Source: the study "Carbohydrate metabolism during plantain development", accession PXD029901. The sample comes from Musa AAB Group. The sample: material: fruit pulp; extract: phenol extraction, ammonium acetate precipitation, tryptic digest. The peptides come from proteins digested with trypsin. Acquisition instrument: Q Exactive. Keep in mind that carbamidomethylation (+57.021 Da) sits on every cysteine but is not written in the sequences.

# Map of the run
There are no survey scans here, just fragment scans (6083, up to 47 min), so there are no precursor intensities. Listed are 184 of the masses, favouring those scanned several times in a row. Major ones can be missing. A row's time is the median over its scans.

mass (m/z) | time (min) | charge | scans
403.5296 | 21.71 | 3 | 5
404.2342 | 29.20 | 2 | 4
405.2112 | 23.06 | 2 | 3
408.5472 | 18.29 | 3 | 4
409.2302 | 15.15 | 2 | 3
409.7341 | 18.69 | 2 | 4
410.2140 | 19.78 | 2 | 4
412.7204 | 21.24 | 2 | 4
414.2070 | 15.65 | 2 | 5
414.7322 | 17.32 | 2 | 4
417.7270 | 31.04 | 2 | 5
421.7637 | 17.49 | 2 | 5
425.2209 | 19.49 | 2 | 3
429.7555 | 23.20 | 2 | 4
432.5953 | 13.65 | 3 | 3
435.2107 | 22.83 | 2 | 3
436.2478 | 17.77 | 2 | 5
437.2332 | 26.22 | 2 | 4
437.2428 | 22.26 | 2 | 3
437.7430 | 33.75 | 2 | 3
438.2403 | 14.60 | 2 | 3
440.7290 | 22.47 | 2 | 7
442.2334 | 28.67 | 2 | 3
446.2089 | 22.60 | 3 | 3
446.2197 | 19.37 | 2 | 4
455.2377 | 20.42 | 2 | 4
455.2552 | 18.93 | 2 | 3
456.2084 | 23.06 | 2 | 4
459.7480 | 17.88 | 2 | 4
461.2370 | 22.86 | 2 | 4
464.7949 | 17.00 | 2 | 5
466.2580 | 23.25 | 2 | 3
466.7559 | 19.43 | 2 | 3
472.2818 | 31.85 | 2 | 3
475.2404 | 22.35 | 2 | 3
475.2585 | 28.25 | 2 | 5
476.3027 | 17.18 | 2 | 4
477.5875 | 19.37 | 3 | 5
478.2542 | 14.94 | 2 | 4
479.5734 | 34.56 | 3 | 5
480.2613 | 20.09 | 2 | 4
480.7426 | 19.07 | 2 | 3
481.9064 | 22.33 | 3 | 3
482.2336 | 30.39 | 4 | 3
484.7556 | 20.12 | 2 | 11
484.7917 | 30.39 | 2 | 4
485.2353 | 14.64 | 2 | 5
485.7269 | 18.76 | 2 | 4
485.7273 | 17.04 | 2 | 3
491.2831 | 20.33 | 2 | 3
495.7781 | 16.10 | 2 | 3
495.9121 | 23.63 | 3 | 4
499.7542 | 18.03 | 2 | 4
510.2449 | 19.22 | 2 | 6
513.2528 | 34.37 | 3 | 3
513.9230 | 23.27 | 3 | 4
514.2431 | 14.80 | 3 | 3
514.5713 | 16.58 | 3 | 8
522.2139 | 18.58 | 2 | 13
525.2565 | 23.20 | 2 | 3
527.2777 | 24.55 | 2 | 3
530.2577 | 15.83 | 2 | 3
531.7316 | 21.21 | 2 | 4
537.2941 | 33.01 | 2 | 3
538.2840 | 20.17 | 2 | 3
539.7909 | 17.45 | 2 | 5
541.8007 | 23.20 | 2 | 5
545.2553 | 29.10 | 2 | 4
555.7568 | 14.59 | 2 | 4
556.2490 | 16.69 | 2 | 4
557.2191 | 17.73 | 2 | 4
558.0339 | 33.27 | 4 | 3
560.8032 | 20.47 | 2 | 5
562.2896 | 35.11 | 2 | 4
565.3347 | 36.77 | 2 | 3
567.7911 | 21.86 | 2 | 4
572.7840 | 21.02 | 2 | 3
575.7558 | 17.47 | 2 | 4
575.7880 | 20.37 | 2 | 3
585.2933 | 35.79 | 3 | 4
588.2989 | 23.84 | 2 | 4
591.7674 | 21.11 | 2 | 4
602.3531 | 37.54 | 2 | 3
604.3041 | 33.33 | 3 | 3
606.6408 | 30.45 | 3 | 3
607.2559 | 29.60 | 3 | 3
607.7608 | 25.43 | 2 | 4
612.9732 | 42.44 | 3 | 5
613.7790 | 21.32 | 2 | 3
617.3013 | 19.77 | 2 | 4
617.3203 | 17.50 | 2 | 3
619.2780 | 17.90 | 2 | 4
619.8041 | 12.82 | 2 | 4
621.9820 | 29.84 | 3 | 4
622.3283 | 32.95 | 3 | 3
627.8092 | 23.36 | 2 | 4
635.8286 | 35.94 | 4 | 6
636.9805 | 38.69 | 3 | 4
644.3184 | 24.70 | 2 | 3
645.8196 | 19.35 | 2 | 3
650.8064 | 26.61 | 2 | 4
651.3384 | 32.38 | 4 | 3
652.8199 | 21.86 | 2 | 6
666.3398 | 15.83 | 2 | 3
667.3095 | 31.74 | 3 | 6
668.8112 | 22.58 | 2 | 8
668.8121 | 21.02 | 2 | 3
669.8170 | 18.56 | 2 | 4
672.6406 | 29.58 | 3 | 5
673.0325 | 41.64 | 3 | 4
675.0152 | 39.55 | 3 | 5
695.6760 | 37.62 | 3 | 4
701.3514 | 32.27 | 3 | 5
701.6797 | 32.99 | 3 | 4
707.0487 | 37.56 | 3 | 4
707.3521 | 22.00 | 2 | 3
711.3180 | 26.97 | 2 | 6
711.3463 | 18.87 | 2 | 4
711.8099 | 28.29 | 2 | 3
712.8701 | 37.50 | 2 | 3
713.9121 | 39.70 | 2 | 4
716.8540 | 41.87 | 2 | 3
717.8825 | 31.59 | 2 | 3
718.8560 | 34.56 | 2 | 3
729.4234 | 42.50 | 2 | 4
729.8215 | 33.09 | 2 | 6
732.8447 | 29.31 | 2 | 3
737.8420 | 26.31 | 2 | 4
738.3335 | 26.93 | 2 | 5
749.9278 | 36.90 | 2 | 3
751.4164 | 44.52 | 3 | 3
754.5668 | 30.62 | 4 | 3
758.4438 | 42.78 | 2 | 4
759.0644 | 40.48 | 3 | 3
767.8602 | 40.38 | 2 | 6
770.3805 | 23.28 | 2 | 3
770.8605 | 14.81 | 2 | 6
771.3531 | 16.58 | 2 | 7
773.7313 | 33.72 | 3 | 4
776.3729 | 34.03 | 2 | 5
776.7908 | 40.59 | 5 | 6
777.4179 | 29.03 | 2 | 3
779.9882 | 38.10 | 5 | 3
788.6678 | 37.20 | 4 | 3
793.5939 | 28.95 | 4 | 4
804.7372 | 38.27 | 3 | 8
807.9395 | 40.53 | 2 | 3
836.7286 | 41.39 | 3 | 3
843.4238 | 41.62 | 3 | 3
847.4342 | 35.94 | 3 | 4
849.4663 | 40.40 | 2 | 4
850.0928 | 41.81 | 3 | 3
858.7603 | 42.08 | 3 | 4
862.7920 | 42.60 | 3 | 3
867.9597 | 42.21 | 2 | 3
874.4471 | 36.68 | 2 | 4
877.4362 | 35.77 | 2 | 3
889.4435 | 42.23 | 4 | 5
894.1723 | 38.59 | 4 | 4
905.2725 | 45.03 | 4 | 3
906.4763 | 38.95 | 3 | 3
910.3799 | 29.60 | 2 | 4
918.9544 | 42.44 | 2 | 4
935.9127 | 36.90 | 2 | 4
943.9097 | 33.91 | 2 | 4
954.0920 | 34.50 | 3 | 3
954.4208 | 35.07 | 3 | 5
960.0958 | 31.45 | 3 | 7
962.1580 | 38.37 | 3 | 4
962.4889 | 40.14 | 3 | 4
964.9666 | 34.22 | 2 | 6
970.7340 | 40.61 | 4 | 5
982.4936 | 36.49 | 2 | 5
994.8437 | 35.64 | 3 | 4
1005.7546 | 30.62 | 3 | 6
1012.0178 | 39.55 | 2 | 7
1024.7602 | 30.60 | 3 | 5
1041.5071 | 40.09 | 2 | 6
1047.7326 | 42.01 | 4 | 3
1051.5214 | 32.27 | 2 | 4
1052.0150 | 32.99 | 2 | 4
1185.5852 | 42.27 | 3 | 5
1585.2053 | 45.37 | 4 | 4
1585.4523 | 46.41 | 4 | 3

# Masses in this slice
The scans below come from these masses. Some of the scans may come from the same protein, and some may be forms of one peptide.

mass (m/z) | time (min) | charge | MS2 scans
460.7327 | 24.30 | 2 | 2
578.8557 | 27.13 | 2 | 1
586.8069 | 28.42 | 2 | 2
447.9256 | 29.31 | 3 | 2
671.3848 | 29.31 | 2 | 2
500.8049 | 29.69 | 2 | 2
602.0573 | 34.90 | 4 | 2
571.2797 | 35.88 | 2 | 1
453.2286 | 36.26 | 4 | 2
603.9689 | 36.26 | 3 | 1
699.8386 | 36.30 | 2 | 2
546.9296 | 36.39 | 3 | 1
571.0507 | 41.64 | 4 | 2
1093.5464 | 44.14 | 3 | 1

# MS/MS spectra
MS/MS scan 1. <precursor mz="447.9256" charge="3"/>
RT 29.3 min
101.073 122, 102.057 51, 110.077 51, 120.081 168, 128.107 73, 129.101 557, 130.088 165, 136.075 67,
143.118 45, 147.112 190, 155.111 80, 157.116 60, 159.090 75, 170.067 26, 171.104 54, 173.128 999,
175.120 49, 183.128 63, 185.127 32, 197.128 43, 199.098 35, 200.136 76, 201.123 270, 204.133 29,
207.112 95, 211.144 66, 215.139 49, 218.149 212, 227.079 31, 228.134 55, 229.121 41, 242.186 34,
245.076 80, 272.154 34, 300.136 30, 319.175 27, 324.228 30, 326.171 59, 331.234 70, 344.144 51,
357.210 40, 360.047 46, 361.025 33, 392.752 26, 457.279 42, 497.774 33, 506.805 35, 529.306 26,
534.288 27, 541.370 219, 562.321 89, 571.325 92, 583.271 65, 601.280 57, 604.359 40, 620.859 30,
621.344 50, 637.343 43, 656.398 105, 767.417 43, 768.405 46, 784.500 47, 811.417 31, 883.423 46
ID: TVEDLKDPLIAK
Probability: 99%
Protein: 4-alpha-glucanotransferase (GSMUA_78630.1, A0A804I688, Musa acuminata)
Fragment assignments: 173.128 a2 | 129.101 y1-H2O | 201.123 b2 | 541.370 y5 | 218.149 y2 | 147.112 y1 | 130.088 y1-NH3 | 656.398 y6 | 571.325 y10++ | 562.321 y10-H2O++ | 245.076 internal-ED | 331.234 y3 | 211.144 internal-PL | 326.171 internal-DPL | 344.144 internal-VED | 357.210 internal-DLK | 506.805 y9++ | 242.186 internal-LK | 185.127 internal-IA | 620.859 y11++ | 324.228 internal-PLI | 392.752 y7++

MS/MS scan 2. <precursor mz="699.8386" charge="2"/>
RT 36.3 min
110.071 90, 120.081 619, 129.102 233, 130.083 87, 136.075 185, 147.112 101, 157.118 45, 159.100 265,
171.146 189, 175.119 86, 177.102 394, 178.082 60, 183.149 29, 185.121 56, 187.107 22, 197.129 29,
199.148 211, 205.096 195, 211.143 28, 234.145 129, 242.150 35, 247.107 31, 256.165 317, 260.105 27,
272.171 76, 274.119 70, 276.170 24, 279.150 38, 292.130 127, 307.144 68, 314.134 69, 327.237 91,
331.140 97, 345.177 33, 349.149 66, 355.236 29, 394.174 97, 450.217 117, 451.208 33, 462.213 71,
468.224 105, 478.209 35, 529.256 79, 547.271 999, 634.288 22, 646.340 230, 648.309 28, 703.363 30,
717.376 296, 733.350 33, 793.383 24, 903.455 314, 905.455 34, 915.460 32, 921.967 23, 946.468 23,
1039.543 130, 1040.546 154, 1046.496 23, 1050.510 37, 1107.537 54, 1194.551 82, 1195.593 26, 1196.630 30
ID: GFSGFWAVPSESK
Probability: 99%
Protein: 4-alpha-glucanotransferase (GSMUA_78630.1, A0A804I688, Musa acuminata)
Fragment assignments: 547.271 y5 | 120.081 immonium F | 177.102 a2 | 903.455 y8 | 717.376 y7 | 129.102 y1-H2O | 646.340 y6 | 205.096 b2 | 234.145 y2 | 292.130 b3 | 450.217 y4 | 147.112 y1 | 331.140 b4-H2O | 529.256 y5-H2O | 462.213 internal-GFWA | 274.119 b3-H2O | 314.134 internal-PSE | 349.149 b4 | 1107.537 y10 | 1050.510 y9 | 478.209 b5-H2O | 345.177 y3-H2O | 197.129 internal-VP

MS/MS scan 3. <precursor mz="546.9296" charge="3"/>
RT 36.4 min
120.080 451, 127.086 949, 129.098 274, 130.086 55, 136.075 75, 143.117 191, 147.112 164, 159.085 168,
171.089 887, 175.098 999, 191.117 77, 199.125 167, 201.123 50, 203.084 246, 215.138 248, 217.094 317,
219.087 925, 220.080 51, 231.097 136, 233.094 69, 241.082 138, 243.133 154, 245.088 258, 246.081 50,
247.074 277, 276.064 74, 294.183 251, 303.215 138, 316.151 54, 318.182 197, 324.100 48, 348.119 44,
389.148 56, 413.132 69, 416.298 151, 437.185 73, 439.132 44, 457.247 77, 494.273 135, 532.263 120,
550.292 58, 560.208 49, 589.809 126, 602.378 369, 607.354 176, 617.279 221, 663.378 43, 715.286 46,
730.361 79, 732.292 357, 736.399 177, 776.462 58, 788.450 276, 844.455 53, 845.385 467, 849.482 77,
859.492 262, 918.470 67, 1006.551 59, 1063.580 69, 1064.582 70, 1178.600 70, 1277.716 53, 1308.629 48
ID: AMEEN[Deamidated]GFAWWIKR
Probability: 90%
Protein: 4-alpha-glucanotransferase (GSMUA_78630.1, A0A804I688, Musa acuminata)
Fragment assignments: 120.080 immonium F | 602.378 y4 | 788.450 y5 | 859.492 y6 | 203.084 b2 | 416.298 y3 | 303.215 y2 | 589.809 y9++ | 1064.582 y8 13C | 1178.600 y9 | 1063.580 y8 | 1006.551 y7

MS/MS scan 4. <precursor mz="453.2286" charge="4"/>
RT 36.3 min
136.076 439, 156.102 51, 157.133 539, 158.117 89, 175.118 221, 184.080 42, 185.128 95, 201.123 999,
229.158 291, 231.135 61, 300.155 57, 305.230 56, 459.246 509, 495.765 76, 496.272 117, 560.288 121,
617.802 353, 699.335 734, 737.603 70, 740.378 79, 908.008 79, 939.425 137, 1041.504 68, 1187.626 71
ID: ALDLYDEFRIDHFR
Probability: 99%
Protein: 4-alpha-glucanotransferase (GSMUA_78630.1, A0A804I688, Musa acuminata)
Fragment assignments: 699.335 y10++ | 157.133 a2 | 459.246 y3 | 136.076 immonium Y | 617.802 y9++ | 175.118 y1 | 560.288 y8++ | 185.128 b2 | 495.765 y7++ | 300.155 b3

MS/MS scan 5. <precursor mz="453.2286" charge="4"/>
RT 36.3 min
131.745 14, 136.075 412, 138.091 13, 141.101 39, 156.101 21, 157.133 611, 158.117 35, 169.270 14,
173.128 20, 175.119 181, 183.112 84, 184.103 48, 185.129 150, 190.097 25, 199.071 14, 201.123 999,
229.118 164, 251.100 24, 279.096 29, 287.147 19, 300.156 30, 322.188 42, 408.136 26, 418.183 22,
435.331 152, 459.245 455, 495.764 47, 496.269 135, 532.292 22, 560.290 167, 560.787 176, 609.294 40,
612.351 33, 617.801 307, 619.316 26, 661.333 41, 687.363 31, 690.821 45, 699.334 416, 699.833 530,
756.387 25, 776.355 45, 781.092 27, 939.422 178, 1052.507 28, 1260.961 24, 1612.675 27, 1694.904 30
Same precursor as scan 4 and at about the same time. The peaks in common include scan 4's b2, b3, y1, y3, y7++, y8++, y9++ and y10++.
ID: ALDLYDEFRIDHFR
Probability: 99%
Protein: 4-alpha-glucanotransferase (GSMUA_78630.1, A0A804I688, Musa acuminata)
Fragment assignments: 201.123 internal-LD-CO | 157.133 a2 | 699.833 y10++ 13C | 459.245 y3 | 699.334 y10++ | 136.075 immonium Y | 617.801 y9++ | 175.119 y1 | 560.787 y8++ 13C | 560.290 y8++ | 229.118 internal-LD | 185.129 b2 | 495.764 y7++ | 690.821 y10-NH3++ | 322.188 y2 | 609.294 y9-NH3++ | 687.363 y5 | 300.156 b3 | 279.096 internal-YD | 532.292 internal-FRID

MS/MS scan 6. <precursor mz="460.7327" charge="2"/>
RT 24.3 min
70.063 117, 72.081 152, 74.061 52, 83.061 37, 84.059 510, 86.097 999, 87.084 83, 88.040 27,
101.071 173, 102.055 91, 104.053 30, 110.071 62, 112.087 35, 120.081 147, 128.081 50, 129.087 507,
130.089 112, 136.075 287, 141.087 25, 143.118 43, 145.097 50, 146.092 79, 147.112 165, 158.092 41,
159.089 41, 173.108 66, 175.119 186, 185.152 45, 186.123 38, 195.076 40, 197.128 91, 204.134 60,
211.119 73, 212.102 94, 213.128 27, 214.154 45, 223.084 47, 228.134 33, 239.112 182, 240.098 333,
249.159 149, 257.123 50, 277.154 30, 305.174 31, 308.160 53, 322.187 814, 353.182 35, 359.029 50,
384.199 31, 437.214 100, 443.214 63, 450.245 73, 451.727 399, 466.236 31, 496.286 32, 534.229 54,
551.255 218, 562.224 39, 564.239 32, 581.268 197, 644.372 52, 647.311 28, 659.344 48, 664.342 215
ID: QQLNDFR
Probability: 99%
Protein: 4-alpha-glucanotransferase (GSMUA_78630.1, A0A804I688, Musa acuminata)
Fragment assignments: 86.097 immonium L/I | 322.187 y2 | 451.727 prec-H2O++ | 240.098 b2-NH3 | 551.255 y4 | 664.342 y5 | 581.268 b5-H2O | 175.119 y1 | 239.112 b2-H2O | 101.071 a1 | 120.081 immonium F | 437.214 y3 | 534.229 y4-NH3 | 257.123 b2 | 158.092 y1-NH3 | 353.182 b3-NH3 | 112.087 immonium R-NH3 | 228.134 internal-LN | 466.236 b4-H2O | 647.311 y5-NH3 | 88.040 immonium D

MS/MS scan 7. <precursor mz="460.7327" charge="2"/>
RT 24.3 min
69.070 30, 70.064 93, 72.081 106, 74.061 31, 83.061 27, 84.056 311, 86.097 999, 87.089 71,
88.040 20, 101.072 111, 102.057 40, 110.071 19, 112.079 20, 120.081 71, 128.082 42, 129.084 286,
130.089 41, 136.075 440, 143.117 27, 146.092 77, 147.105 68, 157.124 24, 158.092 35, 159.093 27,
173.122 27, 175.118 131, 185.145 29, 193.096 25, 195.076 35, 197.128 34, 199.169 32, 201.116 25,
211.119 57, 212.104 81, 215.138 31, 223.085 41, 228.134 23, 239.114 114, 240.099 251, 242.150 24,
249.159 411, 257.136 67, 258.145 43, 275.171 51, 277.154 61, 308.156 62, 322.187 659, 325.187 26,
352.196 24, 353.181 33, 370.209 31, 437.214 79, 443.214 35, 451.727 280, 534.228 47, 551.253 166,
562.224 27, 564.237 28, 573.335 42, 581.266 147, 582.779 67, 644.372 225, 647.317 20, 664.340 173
The same precursor as scan 6 and at about the same time. Shared peaks include scan 6's y1, y2, y3, y4 and y5.
ID: QQLNDFR
Probability: 99%
Protein: 4-alpha-glucanotransferase (GSMUA_78630.1, A0A804I688, Musa acuminata)
Fragment assignments: 86.097 immonium L/I | 322.187 y2 | 451.727 prec-H2O++ | 240.099 b2-NH3 | 664.340 y5 | 551.253 y4 | 581.266 b5-H2O | 175.118 y1 | 239.114 b2-H2O | 101.072 a1 | 437.214 y3 | 120.081 immonium F | 534.228 y4-NH3 | 158.092 y1-NH3 | 353.181 b3-NH3 | 370.209 b3 | 242.150 internal-QL | 352.196 b3-H2O | 228.134 internal-LN | 647.317 y5-NH3 | 88.040 immonium D

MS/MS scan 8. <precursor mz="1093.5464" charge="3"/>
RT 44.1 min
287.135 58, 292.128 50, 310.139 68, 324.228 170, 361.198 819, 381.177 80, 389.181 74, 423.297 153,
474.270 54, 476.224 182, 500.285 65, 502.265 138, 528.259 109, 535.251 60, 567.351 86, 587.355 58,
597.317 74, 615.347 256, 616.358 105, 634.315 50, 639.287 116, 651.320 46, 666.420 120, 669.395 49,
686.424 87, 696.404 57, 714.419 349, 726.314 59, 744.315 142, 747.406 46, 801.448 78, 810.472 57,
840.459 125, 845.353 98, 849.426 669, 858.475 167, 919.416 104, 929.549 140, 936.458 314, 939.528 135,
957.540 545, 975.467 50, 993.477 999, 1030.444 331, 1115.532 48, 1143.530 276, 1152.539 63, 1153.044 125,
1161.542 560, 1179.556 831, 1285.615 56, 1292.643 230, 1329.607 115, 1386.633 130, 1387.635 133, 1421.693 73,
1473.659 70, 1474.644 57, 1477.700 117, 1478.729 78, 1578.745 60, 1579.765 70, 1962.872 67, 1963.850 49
ID: SGFPILVSGVPPDAFSETGQLWGSPLYDWR
Probability: 99%
Protein: 4-alpha-glucanotransferase (GSMUA_78630.1, A0A804I688, Musa acuminata)
Fragment assignments: 993.477 y8 | 1179.556 y9 | 361.198 y2 | 849.426 y6 | 1161.542 y20++ | 957.540 b10 | 714.419 b7 | 936.458 y7 | 615.347 b6 | 1292.643 y10 | 476.224 y3 | 324.228 internal-PIL | 858.475 b9 | 423.297 internal-PILV | 929.549 a10 | 502.265 b5 | 939.528 b10-H2O | 1153.044 y20-H2O++ 13C | 840.459 b9-H2O | 639.287 y4 | 686.424 a7 | 567.351 internal-PILVSG | 381.177 internal-PPDA | 801.448 b8 | 389.181 b4 | 310.139 internal-PPD | 1152.539 y20-H2O++ | 287.135 internal-TGQ | 587.355 a6 | 696.404 b7-H2O | 474.270 a5 | 975.467 y8-H2O | 292.128 b3

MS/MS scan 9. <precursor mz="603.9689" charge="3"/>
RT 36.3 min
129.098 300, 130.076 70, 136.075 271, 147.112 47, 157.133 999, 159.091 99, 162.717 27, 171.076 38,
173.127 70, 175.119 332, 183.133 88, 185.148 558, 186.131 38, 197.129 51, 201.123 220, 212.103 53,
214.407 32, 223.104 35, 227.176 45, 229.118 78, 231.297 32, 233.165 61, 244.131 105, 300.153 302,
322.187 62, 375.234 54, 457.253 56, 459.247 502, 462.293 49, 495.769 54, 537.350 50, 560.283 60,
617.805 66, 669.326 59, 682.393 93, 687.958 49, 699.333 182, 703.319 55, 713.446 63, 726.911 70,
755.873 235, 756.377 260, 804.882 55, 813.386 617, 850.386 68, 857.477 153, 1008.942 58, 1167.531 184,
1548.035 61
Same neutral mass as scan 4, at another charge and at about the same time. The peaks in common include that scan's b3, y1, y3, y7++, y8++, y9++ and y10++.
ID: ALDLYDEFRIDHFR
Probability: 99%
Protein: 4-alpha-glucanotransferase (GSMUA_78630.1, A0A804I688, Musa acuminata)
Fragment assignments: 157.133 a2 | 813.386 y12++ | 459.247 y3 | 175.119 y1 | 300.153 b3 | 136.075 immonium Y | 756.377 y11++ 13C | 755.873 y11++ | 201.123 internal-LD-CO | 699.333 y10++ | 229.118 internal-LD | 617.805 y9++ | 322.187 y2 | 560.283 y8++ | 804.882 y12-NH3++ | 495.769 y7++

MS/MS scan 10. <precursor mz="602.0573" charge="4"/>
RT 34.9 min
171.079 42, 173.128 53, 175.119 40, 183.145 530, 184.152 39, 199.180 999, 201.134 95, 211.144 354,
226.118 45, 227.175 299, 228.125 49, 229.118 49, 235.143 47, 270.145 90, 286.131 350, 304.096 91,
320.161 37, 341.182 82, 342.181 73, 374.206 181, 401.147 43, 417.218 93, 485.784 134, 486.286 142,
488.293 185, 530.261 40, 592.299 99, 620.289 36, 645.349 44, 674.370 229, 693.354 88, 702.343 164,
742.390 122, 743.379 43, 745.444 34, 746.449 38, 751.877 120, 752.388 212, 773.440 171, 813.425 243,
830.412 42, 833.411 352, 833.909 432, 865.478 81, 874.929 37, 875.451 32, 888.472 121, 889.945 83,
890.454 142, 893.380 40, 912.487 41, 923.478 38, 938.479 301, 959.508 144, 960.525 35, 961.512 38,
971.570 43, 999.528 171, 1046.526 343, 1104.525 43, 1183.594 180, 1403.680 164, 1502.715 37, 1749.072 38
ID: IIGDMPIYVGYHSADVWANRK
Probability: 99%
Protein: 4-alpha-glucanotransferase (GSMUA_78630.1, A0A804I688, Musa acuminata)
Fragment assignments: 199.180 a2 | 833.909 y14++ 13C | 211.144 internal-PI | 833.411 y14++ | 1046.526 y9 | 938.479 y16++ | 227.175 b2 | 674.370 y5 | 488.293 y4 | 374.206 internal-PIY | 1183.594 y10 | 773.440 y6 | 702.343 y12++ | 1403.680 y12 | 959.508 y8 | 890.454 y15++ 13C | 888.472 y7 | 751.877 y13++ | 592.299 y10++ | 304.096 internal-GDM | 889.945 y15++ | 401.147 internal-GDMP | 530.261 b5 | 320.161 internal-YVG

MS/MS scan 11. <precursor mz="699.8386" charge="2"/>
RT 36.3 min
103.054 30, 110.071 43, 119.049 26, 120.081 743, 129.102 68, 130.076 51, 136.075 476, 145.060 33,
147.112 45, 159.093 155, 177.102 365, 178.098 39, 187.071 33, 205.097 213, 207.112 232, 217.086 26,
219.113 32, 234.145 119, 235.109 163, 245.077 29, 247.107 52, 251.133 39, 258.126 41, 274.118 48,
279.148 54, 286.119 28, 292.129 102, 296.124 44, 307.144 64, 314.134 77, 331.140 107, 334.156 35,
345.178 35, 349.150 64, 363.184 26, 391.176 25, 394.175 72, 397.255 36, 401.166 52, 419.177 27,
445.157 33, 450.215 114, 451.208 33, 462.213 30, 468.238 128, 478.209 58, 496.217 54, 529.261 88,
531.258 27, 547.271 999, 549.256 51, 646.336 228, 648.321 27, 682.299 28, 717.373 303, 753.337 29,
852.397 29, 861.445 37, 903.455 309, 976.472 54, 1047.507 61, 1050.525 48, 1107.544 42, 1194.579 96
The same precursor as scan 2 and at about the same time. The peaks in common include that scan's y2, y4, y5, y6, y7, y8, y9 and y10.
ID: GFSGFWAVPSESK
Probability: 99%
Protein: 4-alpha-glucanotransferase (GSMUA_78630.1, A0A804I688, Musa acuminata)
Fragment assignments: 547.271 y5 | 120.081 immonium F | 177.102 a2 | 903.455 y8 | 717.373 y7 | 207.112 internal-FS-CO | 646.336 y6 | 205.097 b2 | 235.109 internal-FS | 159.093 immonium W | 234.145 y2 | 450.215 y4 | 331.140 b4-H2O | 292.129 b3 | 1194.579 y11 | 529.261 y5-H2O | 314.134 internal-PSE | 129.102 y1-H2O | 349.150 b4 | 478.209 b5-H2O | 496.217 b5 | 401.166 internal-PSES | 1050.525 y9 | 274.118 b3-H2O | 147.112 y1 | 296.124 internal-PSE-H2O | 1107.544 y10 | 345.178 y3-H2O | 334.156 internal-FW | 145.060 internal-SG | 462.213 internal-GFWA | 753.337 b7 | 852.397 b8 | 682.299 b6 | 363.184 y3 | 391.176 internal-GFW

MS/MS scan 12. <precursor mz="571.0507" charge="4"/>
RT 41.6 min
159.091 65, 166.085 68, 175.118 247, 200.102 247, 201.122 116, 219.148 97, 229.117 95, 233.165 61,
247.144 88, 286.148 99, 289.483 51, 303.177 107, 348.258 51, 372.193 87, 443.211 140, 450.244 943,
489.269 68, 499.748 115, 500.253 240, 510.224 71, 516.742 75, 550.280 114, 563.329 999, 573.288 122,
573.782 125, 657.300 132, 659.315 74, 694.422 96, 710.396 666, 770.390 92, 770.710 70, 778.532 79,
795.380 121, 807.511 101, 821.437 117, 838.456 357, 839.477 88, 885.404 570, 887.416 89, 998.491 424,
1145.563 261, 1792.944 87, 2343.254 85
ID: KHEDFIDIFVAQQFLFQR
Probability: 99%
Protein: 4-alpha-glucanotransferase (GSMUA_78630.1, A0A804I688, Musa acuminata)
Fragment assignments: 563.329 y4 | 450.244 y3 | 710.396 y5 | 885.404 b7 | 998.491 b8 | 838.456 y6 | 1145.563 b9 | 175.118 y1 | 200.102 internal-AQ | 443.211 b7++ | 657.300 b5 | 573.288 b9++ | 821.437 y6-NH3 | 201.122 internal-ID-CO | 499.748 b8++ | 303.177 y2 | 286.148 y2-NH3 | 219.148 internal-FV-CO | 229.117 internal-ID | 770.390 b6 | 247.144 internal-FV | 510.224 b4 | 489.269 internal-FIDI

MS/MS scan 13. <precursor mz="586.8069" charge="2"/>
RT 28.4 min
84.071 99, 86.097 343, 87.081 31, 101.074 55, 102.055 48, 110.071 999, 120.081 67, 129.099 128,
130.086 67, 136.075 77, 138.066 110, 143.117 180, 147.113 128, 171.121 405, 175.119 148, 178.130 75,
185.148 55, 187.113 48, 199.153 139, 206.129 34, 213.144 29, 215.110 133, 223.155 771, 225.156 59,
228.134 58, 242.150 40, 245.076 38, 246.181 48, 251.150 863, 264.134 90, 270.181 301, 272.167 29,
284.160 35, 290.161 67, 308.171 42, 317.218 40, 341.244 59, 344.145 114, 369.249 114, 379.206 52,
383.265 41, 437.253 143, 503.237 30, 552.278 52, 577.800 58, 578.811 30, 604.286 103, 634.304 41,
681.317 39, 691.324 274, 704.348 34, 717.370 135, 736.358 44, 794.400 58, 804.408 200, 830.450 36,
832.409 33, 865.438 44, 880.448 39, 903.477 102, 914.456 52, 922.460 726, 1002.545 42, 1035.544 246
ID: HLGALEDVYR
Probability: 99%
Protein: 4-alpha-glucanotransferase (GSMUA_78630.1, A0A804I688, Musa acuminata)
Fragment assignments: 110.071 immonium H | 251.150 b2 | 223.155 a2 | 922.460 y8 | 86.097 immonium L/I | 1035.544 y9 | 175.119 y1 | 437.253 y3 | 344.145 internal-EDV | 136.075 immonium Y | 290.161 b3-H2O | 577.800 prec-H2O++ | 794.400 y6 | 379.206 b4 | 552.278 y4 | 102.055 immonium E | 865.438 y7 | 736.358 b7 | 308.171 b3 | 242.150 internal-LGA | 681.317 y5 | 245.076 internal-ED
Apparently also in the isolation window: AVVVLGGSEDVK, 2+, precursor 586.83. Ions: 147.113 y1 | 246.181 y2 | 270.181 b3 | 369.249 b4 | 634.304 y6 | 691.324 y7 | 804.408 y8 | 903.477 y9 | 1002.545 y10

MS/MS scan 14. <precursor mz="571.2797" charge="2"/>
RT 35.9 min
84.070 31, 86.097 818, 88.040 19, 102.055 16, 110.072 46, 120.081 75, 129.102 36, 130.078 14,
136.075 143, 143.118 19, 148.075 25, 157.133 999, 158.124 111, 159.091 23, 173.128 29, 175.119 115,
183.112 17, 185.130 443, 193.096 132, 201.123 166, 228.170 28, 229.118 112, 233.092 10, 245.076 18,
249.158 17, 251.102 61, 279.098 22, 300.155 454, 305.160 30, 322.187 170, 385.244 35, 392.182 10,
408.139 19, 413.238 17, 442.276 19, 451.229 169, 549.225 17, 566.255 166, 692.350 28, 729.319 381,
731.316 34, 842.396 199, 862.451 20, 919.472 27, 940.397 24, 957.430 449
Against scan 9, the neutral mass is about 668.34 Da lighter. The peaks in common include that scan's b3, y1 and y2.
ID: ALDLYDEFR
Probability: 99%
Protein: 4-alpha-glucanotransferase (GSMUA_78630.1, A0A804I688, Musa acuminata)
Fragment assignments: 157.133 a2 | 86.097 immonium L/I | 300.155 b3 | 957.430 y7 | 185.130 b2 | 729.319 y5 | 842.396 y6 | 322.187 y2 | 451.229 y3 | 566.255 y4 | 201.123 internal-LD-CO | 136.075 immonium Y | 175.119 y1 | 229.118 internal-LD | 120.081 immonium F | 251.102 internal-YD-CO | 385.244 a4 | 305.160 y2-NH3 | 940.397 y7-NH3 | 279.098 internal-YD | 88.040 immonium D | 408.139 internal-YDE | 245.076 internal-DE | 413.238 b4 | 549.225 y4-NH3 | 102.055 immonium E | 392.182 internal-DLY

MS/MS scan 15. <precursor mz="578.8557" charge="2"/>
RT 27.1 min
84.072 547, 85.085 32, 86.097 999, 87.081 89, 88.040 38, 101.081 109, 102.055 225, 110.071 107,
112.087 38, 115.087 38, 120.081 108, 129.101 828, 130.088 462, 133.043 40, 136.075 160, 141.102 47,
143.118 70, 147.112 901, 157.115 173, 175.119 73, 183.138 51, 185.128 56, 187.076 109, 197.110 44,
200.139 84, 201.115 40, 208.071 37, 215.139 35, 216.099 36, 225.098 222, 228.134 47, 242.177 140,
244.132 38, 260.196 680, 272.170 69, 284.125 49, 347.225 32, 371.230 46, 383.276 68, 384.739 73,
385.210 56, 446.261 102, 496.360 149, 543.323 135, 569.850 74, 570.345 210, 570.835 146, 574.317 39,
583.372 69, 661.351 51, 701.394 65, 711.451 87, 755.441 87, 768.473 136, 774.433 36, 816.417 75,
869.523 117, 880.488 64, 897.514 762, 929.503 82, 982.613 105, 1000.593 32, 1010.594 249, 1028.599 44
ID: RLLLSQGELK
Probability: 99%
Protein: 4-alpha-glucanotransferase (GSMUA_78630.1, A0A804I688, Musa acuminata)
Fragment assignments: 86.097 immonium L/I | 147.112 y1 | 129.101 y1-H2O | 897.514 b8 | 260.196 y2 | 130.088 y1-NH3 | 1010.594 b9 | 102.055 immonium E | 570.345 prec-NH3++ | 496.360 b4 | 768.473 b7 | 869.523 a8 | 446.261 y4 | 711.451 b6 | 569.850 prec-H2O++ | 384.739 b7++ | 383.276 b3 | 880.488 b8-NH3 | 661.351 y6 | 371.230 y3-H2O | 574.317 y5 | 112.087 immonium R-NH3 | 216.099 internal-SQ | 774.433 y7 | 347.225 b6-H2O++ | 1000.593 y9

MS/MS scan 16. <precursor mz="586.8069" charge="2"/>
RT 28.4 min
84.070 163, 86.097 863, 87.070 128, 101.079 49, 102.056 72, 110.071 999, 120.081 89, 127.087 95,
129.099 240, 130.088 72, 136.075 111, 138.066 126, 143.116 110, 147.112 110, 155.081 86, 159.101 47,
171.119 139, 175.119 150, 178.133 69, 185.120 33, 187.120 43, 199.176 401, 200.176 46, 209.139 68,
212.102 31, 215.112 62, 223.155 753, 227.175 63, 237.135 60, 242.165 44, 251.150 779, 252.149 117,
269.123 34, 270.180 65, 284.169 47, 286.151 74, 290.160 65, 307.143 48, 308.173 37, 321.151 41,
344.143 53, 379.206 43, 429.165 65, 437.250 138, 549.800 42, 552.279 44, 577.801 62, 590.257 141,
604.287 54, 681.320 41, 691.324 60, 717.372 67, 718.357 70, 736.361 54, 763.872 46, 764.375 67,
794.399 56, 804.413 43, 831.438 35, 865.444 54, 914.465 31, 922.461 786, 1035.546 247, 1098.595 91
Same precursor as scan 13 and at about the same time. Shared peaks include scan 13's y1, y3, y4, y5, y6, y7, y8 and y9.
ID: HLGALEDVYR
Probability: 99%
Protein: 4-alpha-glucanotransferase (GSMUA_78630.1, A0A804I688, Musa acuminata)
Fragment assignments: 110.071 immonium H | 86.097 immonium L/I | 922.461 y8 | 251.150 b2 | 223.155 a2 | 1035.546 y9 | 175.119 y1 | 437.250 y3 | 136.075 immonium Y | 102.056 immonium E | 718.357 b7-H2O | 290.160 b3-H2O | 577.801 prec-H2O++ | 794.399 y6 | 736.361 b7 | 865.444 y7 | 344.143 internal-EDV | 552.279 y4 | 379.206 b4 | 681.320 y5 | 321.151 y2-NH3 | 308.173 b3

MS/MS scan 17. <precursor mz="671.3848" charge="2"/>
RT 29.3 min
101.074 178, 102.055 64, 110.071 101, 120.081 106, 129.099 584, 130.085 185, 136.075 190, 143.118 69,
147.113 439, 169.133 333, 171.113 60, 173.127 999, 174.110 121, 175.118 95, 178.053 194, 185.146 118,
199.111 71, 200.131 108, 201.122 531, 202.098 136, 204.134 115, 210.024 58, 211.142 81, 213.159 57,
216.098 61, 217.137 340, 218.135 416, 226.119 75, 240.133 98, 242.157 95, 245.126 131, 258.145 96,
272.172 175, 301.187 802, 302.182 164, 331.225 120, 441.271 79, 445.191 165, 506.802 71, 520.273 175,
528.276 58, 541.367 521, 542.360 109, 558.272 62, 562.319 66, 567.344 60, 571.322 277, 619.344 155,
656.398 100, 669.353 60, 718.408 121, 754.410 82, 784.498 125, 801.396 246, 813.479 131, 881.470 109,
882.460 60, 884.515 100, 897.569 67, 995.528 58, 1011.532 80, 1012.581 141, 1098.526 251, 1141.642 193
Same neutral mass as scan 1, in a different charge state and at about the same time. The peaks in common include that scan's b2, y1, y5, y6, y9++ and y10++.
ID: TVEDLKDPLIAK
Probability: 99%
Protein: 4-alpha-glucanotransferase (GSMUA_78630.1, A0A804I688, Musa acuminata)
Fragment assignments: 173.127 a2 | 201.122 b2 | 541.367 y5 | 147.113 y1 | 571.322 y10++ | 801.396 b7 | 1141.642 y10 | 130.085 y1-NH3 | 445.191 b4 | 784.498 y7 | 656.398 y6 | 1011.532 b9 | 506.802 y9++ | 897.569 y8 | 562.319 y10-H2O++ | 102.055 immonium E | 558.272 b5 | 669.353 b6-NH3
Apparently also in the isolation window: LMGCYVVGSAGTK, 2+, precursor 671.83. Ions: 520.273 y6 | 718.408 y8 | 881.470 y9 | 1098.526 y11

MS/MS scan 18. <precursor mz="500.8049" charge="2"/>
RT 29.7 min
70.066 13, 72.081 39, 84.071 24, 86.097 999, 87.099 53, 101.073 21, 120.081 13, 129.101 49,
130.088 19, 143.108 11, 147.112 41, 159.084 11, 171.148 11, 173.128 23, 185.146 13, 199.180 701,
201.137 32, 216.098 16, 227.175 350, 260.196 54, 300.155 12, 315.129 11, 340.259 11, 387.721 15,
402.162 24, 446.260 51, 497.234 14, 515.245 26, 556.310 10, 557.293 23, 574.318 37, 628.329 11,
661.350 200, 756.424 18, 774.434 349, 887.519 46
Compared with scan 15, this peptide measures about 156.10 Da lighter. The peaks in common include that scan's y1, y2, y4, y5, y6 and y7. Moved by the same mass: scan 15's b3 to 227.175 (b2 here), b4 to 340.259 (b3 here).
ID: LLLSQGELK
Probability: 99%
Protein: 4-alpha-glucanotransferase (GSMUA_78630.1, A0A804I688, Musa acuminata)
Fragment assignments: 86.097 immonium L/I | 199.180 a2 | 227.175 b2 | 774.434 y7 | 661.350 y6 | 260.196 y2 | 87.099 immonium L/I 13C | 446.260 y4 | 129.101 y1-H2O | 887.519 y8 | 147.112 y1 | 574.318 y5 | 402.162 internal-SQGE | 557.293 y5-NH3 | 130.088 y1-NH3 | 756.424 y7-H2O | 216.098 internal-SQ | 387.721 y7++ | 300.155 internal-GEL | 340.259 b3 | 315.129 internal-QGE | 556.310 y5-H2O

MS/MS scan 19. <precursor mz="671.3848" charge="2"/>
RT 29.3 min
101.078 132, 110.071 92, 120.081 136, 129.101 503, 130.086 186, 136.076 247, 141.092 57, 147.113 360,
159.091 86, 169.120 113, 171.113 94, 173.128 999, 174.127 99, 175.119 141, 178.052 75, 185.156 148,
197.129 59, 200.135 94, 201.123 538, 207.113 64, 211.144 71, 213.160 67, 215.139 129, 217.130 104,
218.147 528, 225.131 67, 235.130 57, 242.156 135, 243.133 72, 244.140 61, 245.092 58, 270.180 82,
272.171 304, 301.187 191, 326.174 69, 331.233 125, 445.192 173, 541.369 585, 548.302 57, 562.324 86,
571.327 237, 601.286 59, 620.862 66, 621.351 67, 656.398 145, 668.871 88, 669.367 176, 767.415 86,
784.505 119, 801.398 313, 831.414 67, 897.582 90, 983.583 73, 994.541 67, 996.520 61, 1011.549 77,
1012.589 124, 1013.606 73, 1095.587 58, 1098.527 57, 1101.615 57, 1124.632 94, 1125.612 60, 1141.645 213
The same precursor as scan 17 and at about the same time. Shared peaks include scan 17's b7, b9, y1, y5, y6, y8, y10 and y10++.
ID: TVEDLKDPLIAK
Probability: 99%
Protein: 4-alpha-glucanotransferase (GSMUA_78630.1, A0A804I688, Musa acuminata)
Fragment assignments: 173.128 a2 | 541.369 y5 | 201.123 b2 | 218.147 y2 | 129.101 y1-H2O | 147.113 y1 | 801.398 b7 | 571.327 y10++ | 1141.645 y10 | 130.086 y1-NH3 | 445.192 b4 | 656.398 y6 | 331.233 y3 | 1012.589 y9 | 1124.632 b10 | 897.582 y8 | 562.324 y10-H2O++ | 1011.549 b9 | 211.144 internal-PL | 620.862 y11++

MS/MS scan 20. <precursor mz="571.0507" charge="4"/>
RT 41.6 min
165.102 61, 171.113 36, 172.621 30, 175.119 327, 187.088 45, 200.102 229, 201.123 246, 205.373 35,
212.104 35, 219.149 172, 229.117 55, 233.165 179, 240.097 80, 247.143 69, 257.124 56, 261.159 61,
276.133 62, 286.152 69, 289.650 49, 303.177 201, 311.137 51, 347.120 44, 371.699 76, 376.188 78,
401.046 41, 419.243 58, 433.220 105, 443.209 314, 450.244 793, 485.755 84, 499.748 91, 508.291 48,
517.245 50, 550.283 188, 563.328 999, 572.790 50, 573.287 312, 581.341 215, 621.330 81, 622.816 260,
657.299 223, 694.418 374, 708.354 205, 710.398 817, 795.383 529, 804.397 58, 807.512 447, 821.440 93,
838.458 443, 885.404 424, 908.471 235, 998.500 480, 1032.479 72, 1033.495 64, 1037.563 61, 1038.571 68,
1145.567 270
The same precursor as scan 12 and at about the same time. The peaks in common include scan 12's b9, b9++, y1, y2, y3, y4, y5 and y6.
ID: KHEDFIDIFVAQQFLFQR
Probability: 99%
Protein: 4-alpha-glucanotransferase (GSMUA_78630.1, A0A804I688, Musa acuminata)
Fragment assignments: 563.328 y4 | 710.398 y5 | 450.244 y3 | 998.500 b8 | 838.458 y6 | 885.404 b7 | 175.119 y1 | 443.209 b7++ | 573.287 b9++ | 1145.567 b9 | 622.816 b10++ | 201.123 internal-ID-CO | 200.102 internal-AQ | 657.299 b5 | 303.177 y2 | 233.165 internal-FI-CO | 219.149 internal-FV-CO | 433.220 y3-NH3 | 821.440 y6-NH3 | 499.748 b8++ | 376.188 internal-DFI | 247.143 internal-FV | 286.152 y2-NH3 | 1038.571 y8 13C | 276.133 internal-QF | 1037.563 y8 | 261.159 internal-FI | 257.124 internal-QQ | 229.117 internal-ID | 171.113 internal-VA

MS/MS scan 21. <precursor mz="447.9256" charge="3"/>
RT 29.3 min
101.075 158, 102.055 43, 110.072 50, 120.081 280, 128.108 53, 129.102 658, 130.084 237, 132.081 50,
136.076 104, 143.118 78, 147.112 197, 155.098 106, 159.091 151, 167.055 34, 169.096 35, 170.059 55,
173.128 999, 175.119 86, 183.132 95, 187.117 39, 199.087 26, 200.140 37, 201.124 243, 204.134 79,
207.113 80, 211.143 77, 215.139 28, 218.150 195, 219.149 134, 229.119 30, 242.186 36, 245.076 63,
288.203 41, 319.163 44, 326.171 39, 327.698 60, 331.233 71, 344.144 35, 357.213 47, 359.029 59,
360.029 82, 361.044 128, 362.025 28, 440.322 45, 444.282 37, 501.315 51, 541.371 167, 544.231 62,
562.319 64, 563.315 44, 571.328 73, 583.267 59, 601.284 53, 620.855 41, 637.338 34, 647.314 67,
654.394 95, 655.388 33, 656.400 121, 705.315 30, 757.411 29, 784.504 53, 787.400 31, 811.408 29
The same precursor as scan 1 and at about the same time. Recurring here: scan 1's b2, y1, y2, y3, y5, y6, y10++ and y11++.
ID: TVEDLKDPLIAK
Probability: 99%
Protein: 4-alpha-glucanotransferase (GSMUA_78630.1, A0A804I688, Musa acuminata)
Fragment assignments: 173.128 a2 | 129.102 y1-H2O | 201.124 b2 | 130.084 y1-NH3 | 147.112 y1 | 218.150 y2 | 541.371 y5 | 656.400 y6 | 571.328 y10++ | 331.233 y3 | 562.319 y10-H2O++ | 357.213 internal-DLK | 102.055 immonium E | 620.855 y11++ | 326.171 internal-DPL | 200.140 y2-H2O | 344.144 internal-VED

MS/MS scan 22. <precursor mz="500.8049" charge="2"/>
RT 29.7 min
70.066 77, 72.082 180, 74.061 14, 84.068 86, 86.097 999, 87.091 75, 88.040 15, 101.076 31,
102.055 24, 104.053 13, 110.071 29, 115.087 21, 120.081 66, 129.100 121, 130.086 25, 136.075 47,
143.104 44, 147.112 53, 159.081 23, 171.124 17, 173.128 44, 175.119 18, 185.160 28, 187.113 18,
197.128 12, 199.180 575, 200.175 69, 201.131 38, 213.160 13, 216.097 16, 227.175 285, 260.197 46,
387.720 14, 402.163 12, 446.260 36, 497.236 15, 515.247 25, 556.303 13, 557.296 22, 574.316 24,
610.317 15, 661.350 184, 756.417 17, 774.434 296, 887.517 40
The same precursor as scan 18 and at about the same time. Recurring here: that scan's y1, y2, y4, y5, y6, y7, y7++ and y8.
ID: LLLSQGELK
Probability: 99%
Protein: 4-alpha-glucanotransferase (GSMUA_78630.1, A0A804I688, Musa acuminata)
Fragment assignments: 86.097 immonium L/I | 199.180 a2 | 774.434 y7 | 227.175 b2 | 661.350 y6 | 147.112 y1 | 260.197 y2 | 887.517 y8 | 446.260 y4 | 130.086 y1-NH3 | 574.316 y5 | 102.055 immonium E | 557.296 y5-NH3 | 756.417 y7-H2O | 216.097 internal-SQ | 387.720 y7++ | 556.303 y5-H2O | 402.163 internal-SQGE

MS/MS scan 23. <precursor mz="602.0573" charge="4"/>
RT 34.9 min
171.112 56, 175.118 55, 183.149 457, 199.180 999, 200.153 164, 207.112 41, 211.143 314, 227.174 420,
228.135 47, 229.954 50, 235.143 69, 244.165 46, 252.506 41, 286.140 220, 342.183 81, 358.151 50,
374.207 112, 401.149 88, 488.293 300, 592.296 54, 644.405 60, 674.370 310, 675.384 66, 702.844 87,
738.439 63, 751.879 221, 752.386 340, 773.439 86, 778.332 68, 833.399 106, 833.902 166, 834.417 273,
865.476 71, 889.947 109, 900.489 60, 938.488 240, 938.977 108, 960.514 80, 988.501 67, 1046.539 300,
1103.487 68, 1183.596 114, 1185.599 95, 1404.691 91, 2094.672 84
Same precursor as scan 10 and at about the same time. The peaks in common include that scan's y6, y9, y10, y10++, y13++, y14++, y15++ and y16++.
ID: IIGDMPIYVGYHSADVWANRK
Probability: 99%
Protein: 4-alpha-glucanotransferase (GSMUA_78630.1, A0A804I688, Musa acuminata)
Fragment assignments: 199.180 a2 | 183.149 internal-PI-CO | 227.174 b2 | 752.386 y13++ 13C | 211.143 internal-PI | 674.370 y5 | 488.293 y4 | 1046.539 y9 | 938.488 y16++ | 751.879 y13++ | 286.140 internal-IGD | 833.902 y14++ 13C | 1183.596 y10 | 374.207 internal-PIY | 889.947 y15++ | 833.399 y14++ | 401.149 internal-GDMP | 773.439 y6 | 342.183 internal-MPI | 171.112 internal-IG | 592.296 y10++ | 358.151 internal-GYH

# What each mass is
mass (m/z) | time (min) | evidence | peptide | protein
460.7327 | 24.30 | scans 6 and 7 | QQLNDFR | 4-alpha-glucanotransferase (A0A804I688)
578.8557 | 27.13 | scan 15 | RLLLSQGELK | 4-alpha-glucanotransferase (A0A804I688)
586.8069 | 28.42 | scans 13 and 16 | HLGALEDVYR | 4-alpha-glucanotransferase (A0A804I688)
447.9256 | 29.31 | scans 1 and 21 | TVEDLKDPLIAK | 4-alpha-glucanotransferase (A0A804I688)
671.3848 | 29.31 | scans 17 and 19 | TVEDLKDPLIAK | 4-alpha-glucanotransferase (A0A804I688)
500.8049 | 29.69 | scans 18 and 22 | LLLSQGELK | 4-alpha-glucanotransferase (A0A804I688)
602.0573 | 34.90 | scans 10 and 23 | IIGDMPIYVGYHSADVWANRK | 4-alpha-glucanotransferase (A0A804I688)
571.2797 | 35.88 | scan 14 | ALDLYDEFR | 4-alpha-glucanotransferase (A0A804I688)
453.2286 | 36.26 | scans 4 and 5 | ALDLYDEFRIDHFR | 4-alpha-glucanotransferase (A0A804I688)
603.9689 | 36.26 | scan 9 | ALDLYDEFRIDHFR | 4-alpha-glucanotransferase (A0A804I688)
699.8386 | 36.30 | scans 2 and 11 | GFSGFWAVPSESK | 4-alpha-glucanotransferase (A0A804I688)
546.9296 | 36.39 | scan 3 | AMEEN[Deamidated]GFAWWIKR | 4-alpha-glucanotransferase (A0A804I688)
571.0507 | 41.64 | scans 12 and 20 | KHEDFIDIFVAQQFLFQR | 4-alpha-glucanotransferase (A0A804I688)
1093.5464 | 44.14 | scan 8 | SGFPILVSGVPPDAFSETGQLWGSPLYDWR | 4-alpha-glucanotransferase (A0A804I688)

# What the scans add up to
- Scans 1, 2, 3, 4, 5, 6, 7, 8, 9, 10, 11, 12, 13, 14, 15, 16, 17, 18, 19, 20, 21, 22 and 23: 12 peptides of 4-alpha-glucanotransferase (GSMUA_78630.1, A0A804I688, Musa acuminata). These scans cover residues 189-200, 204-220, 258-285, 301-321, 328-370 and 374-400 of its 587 residues.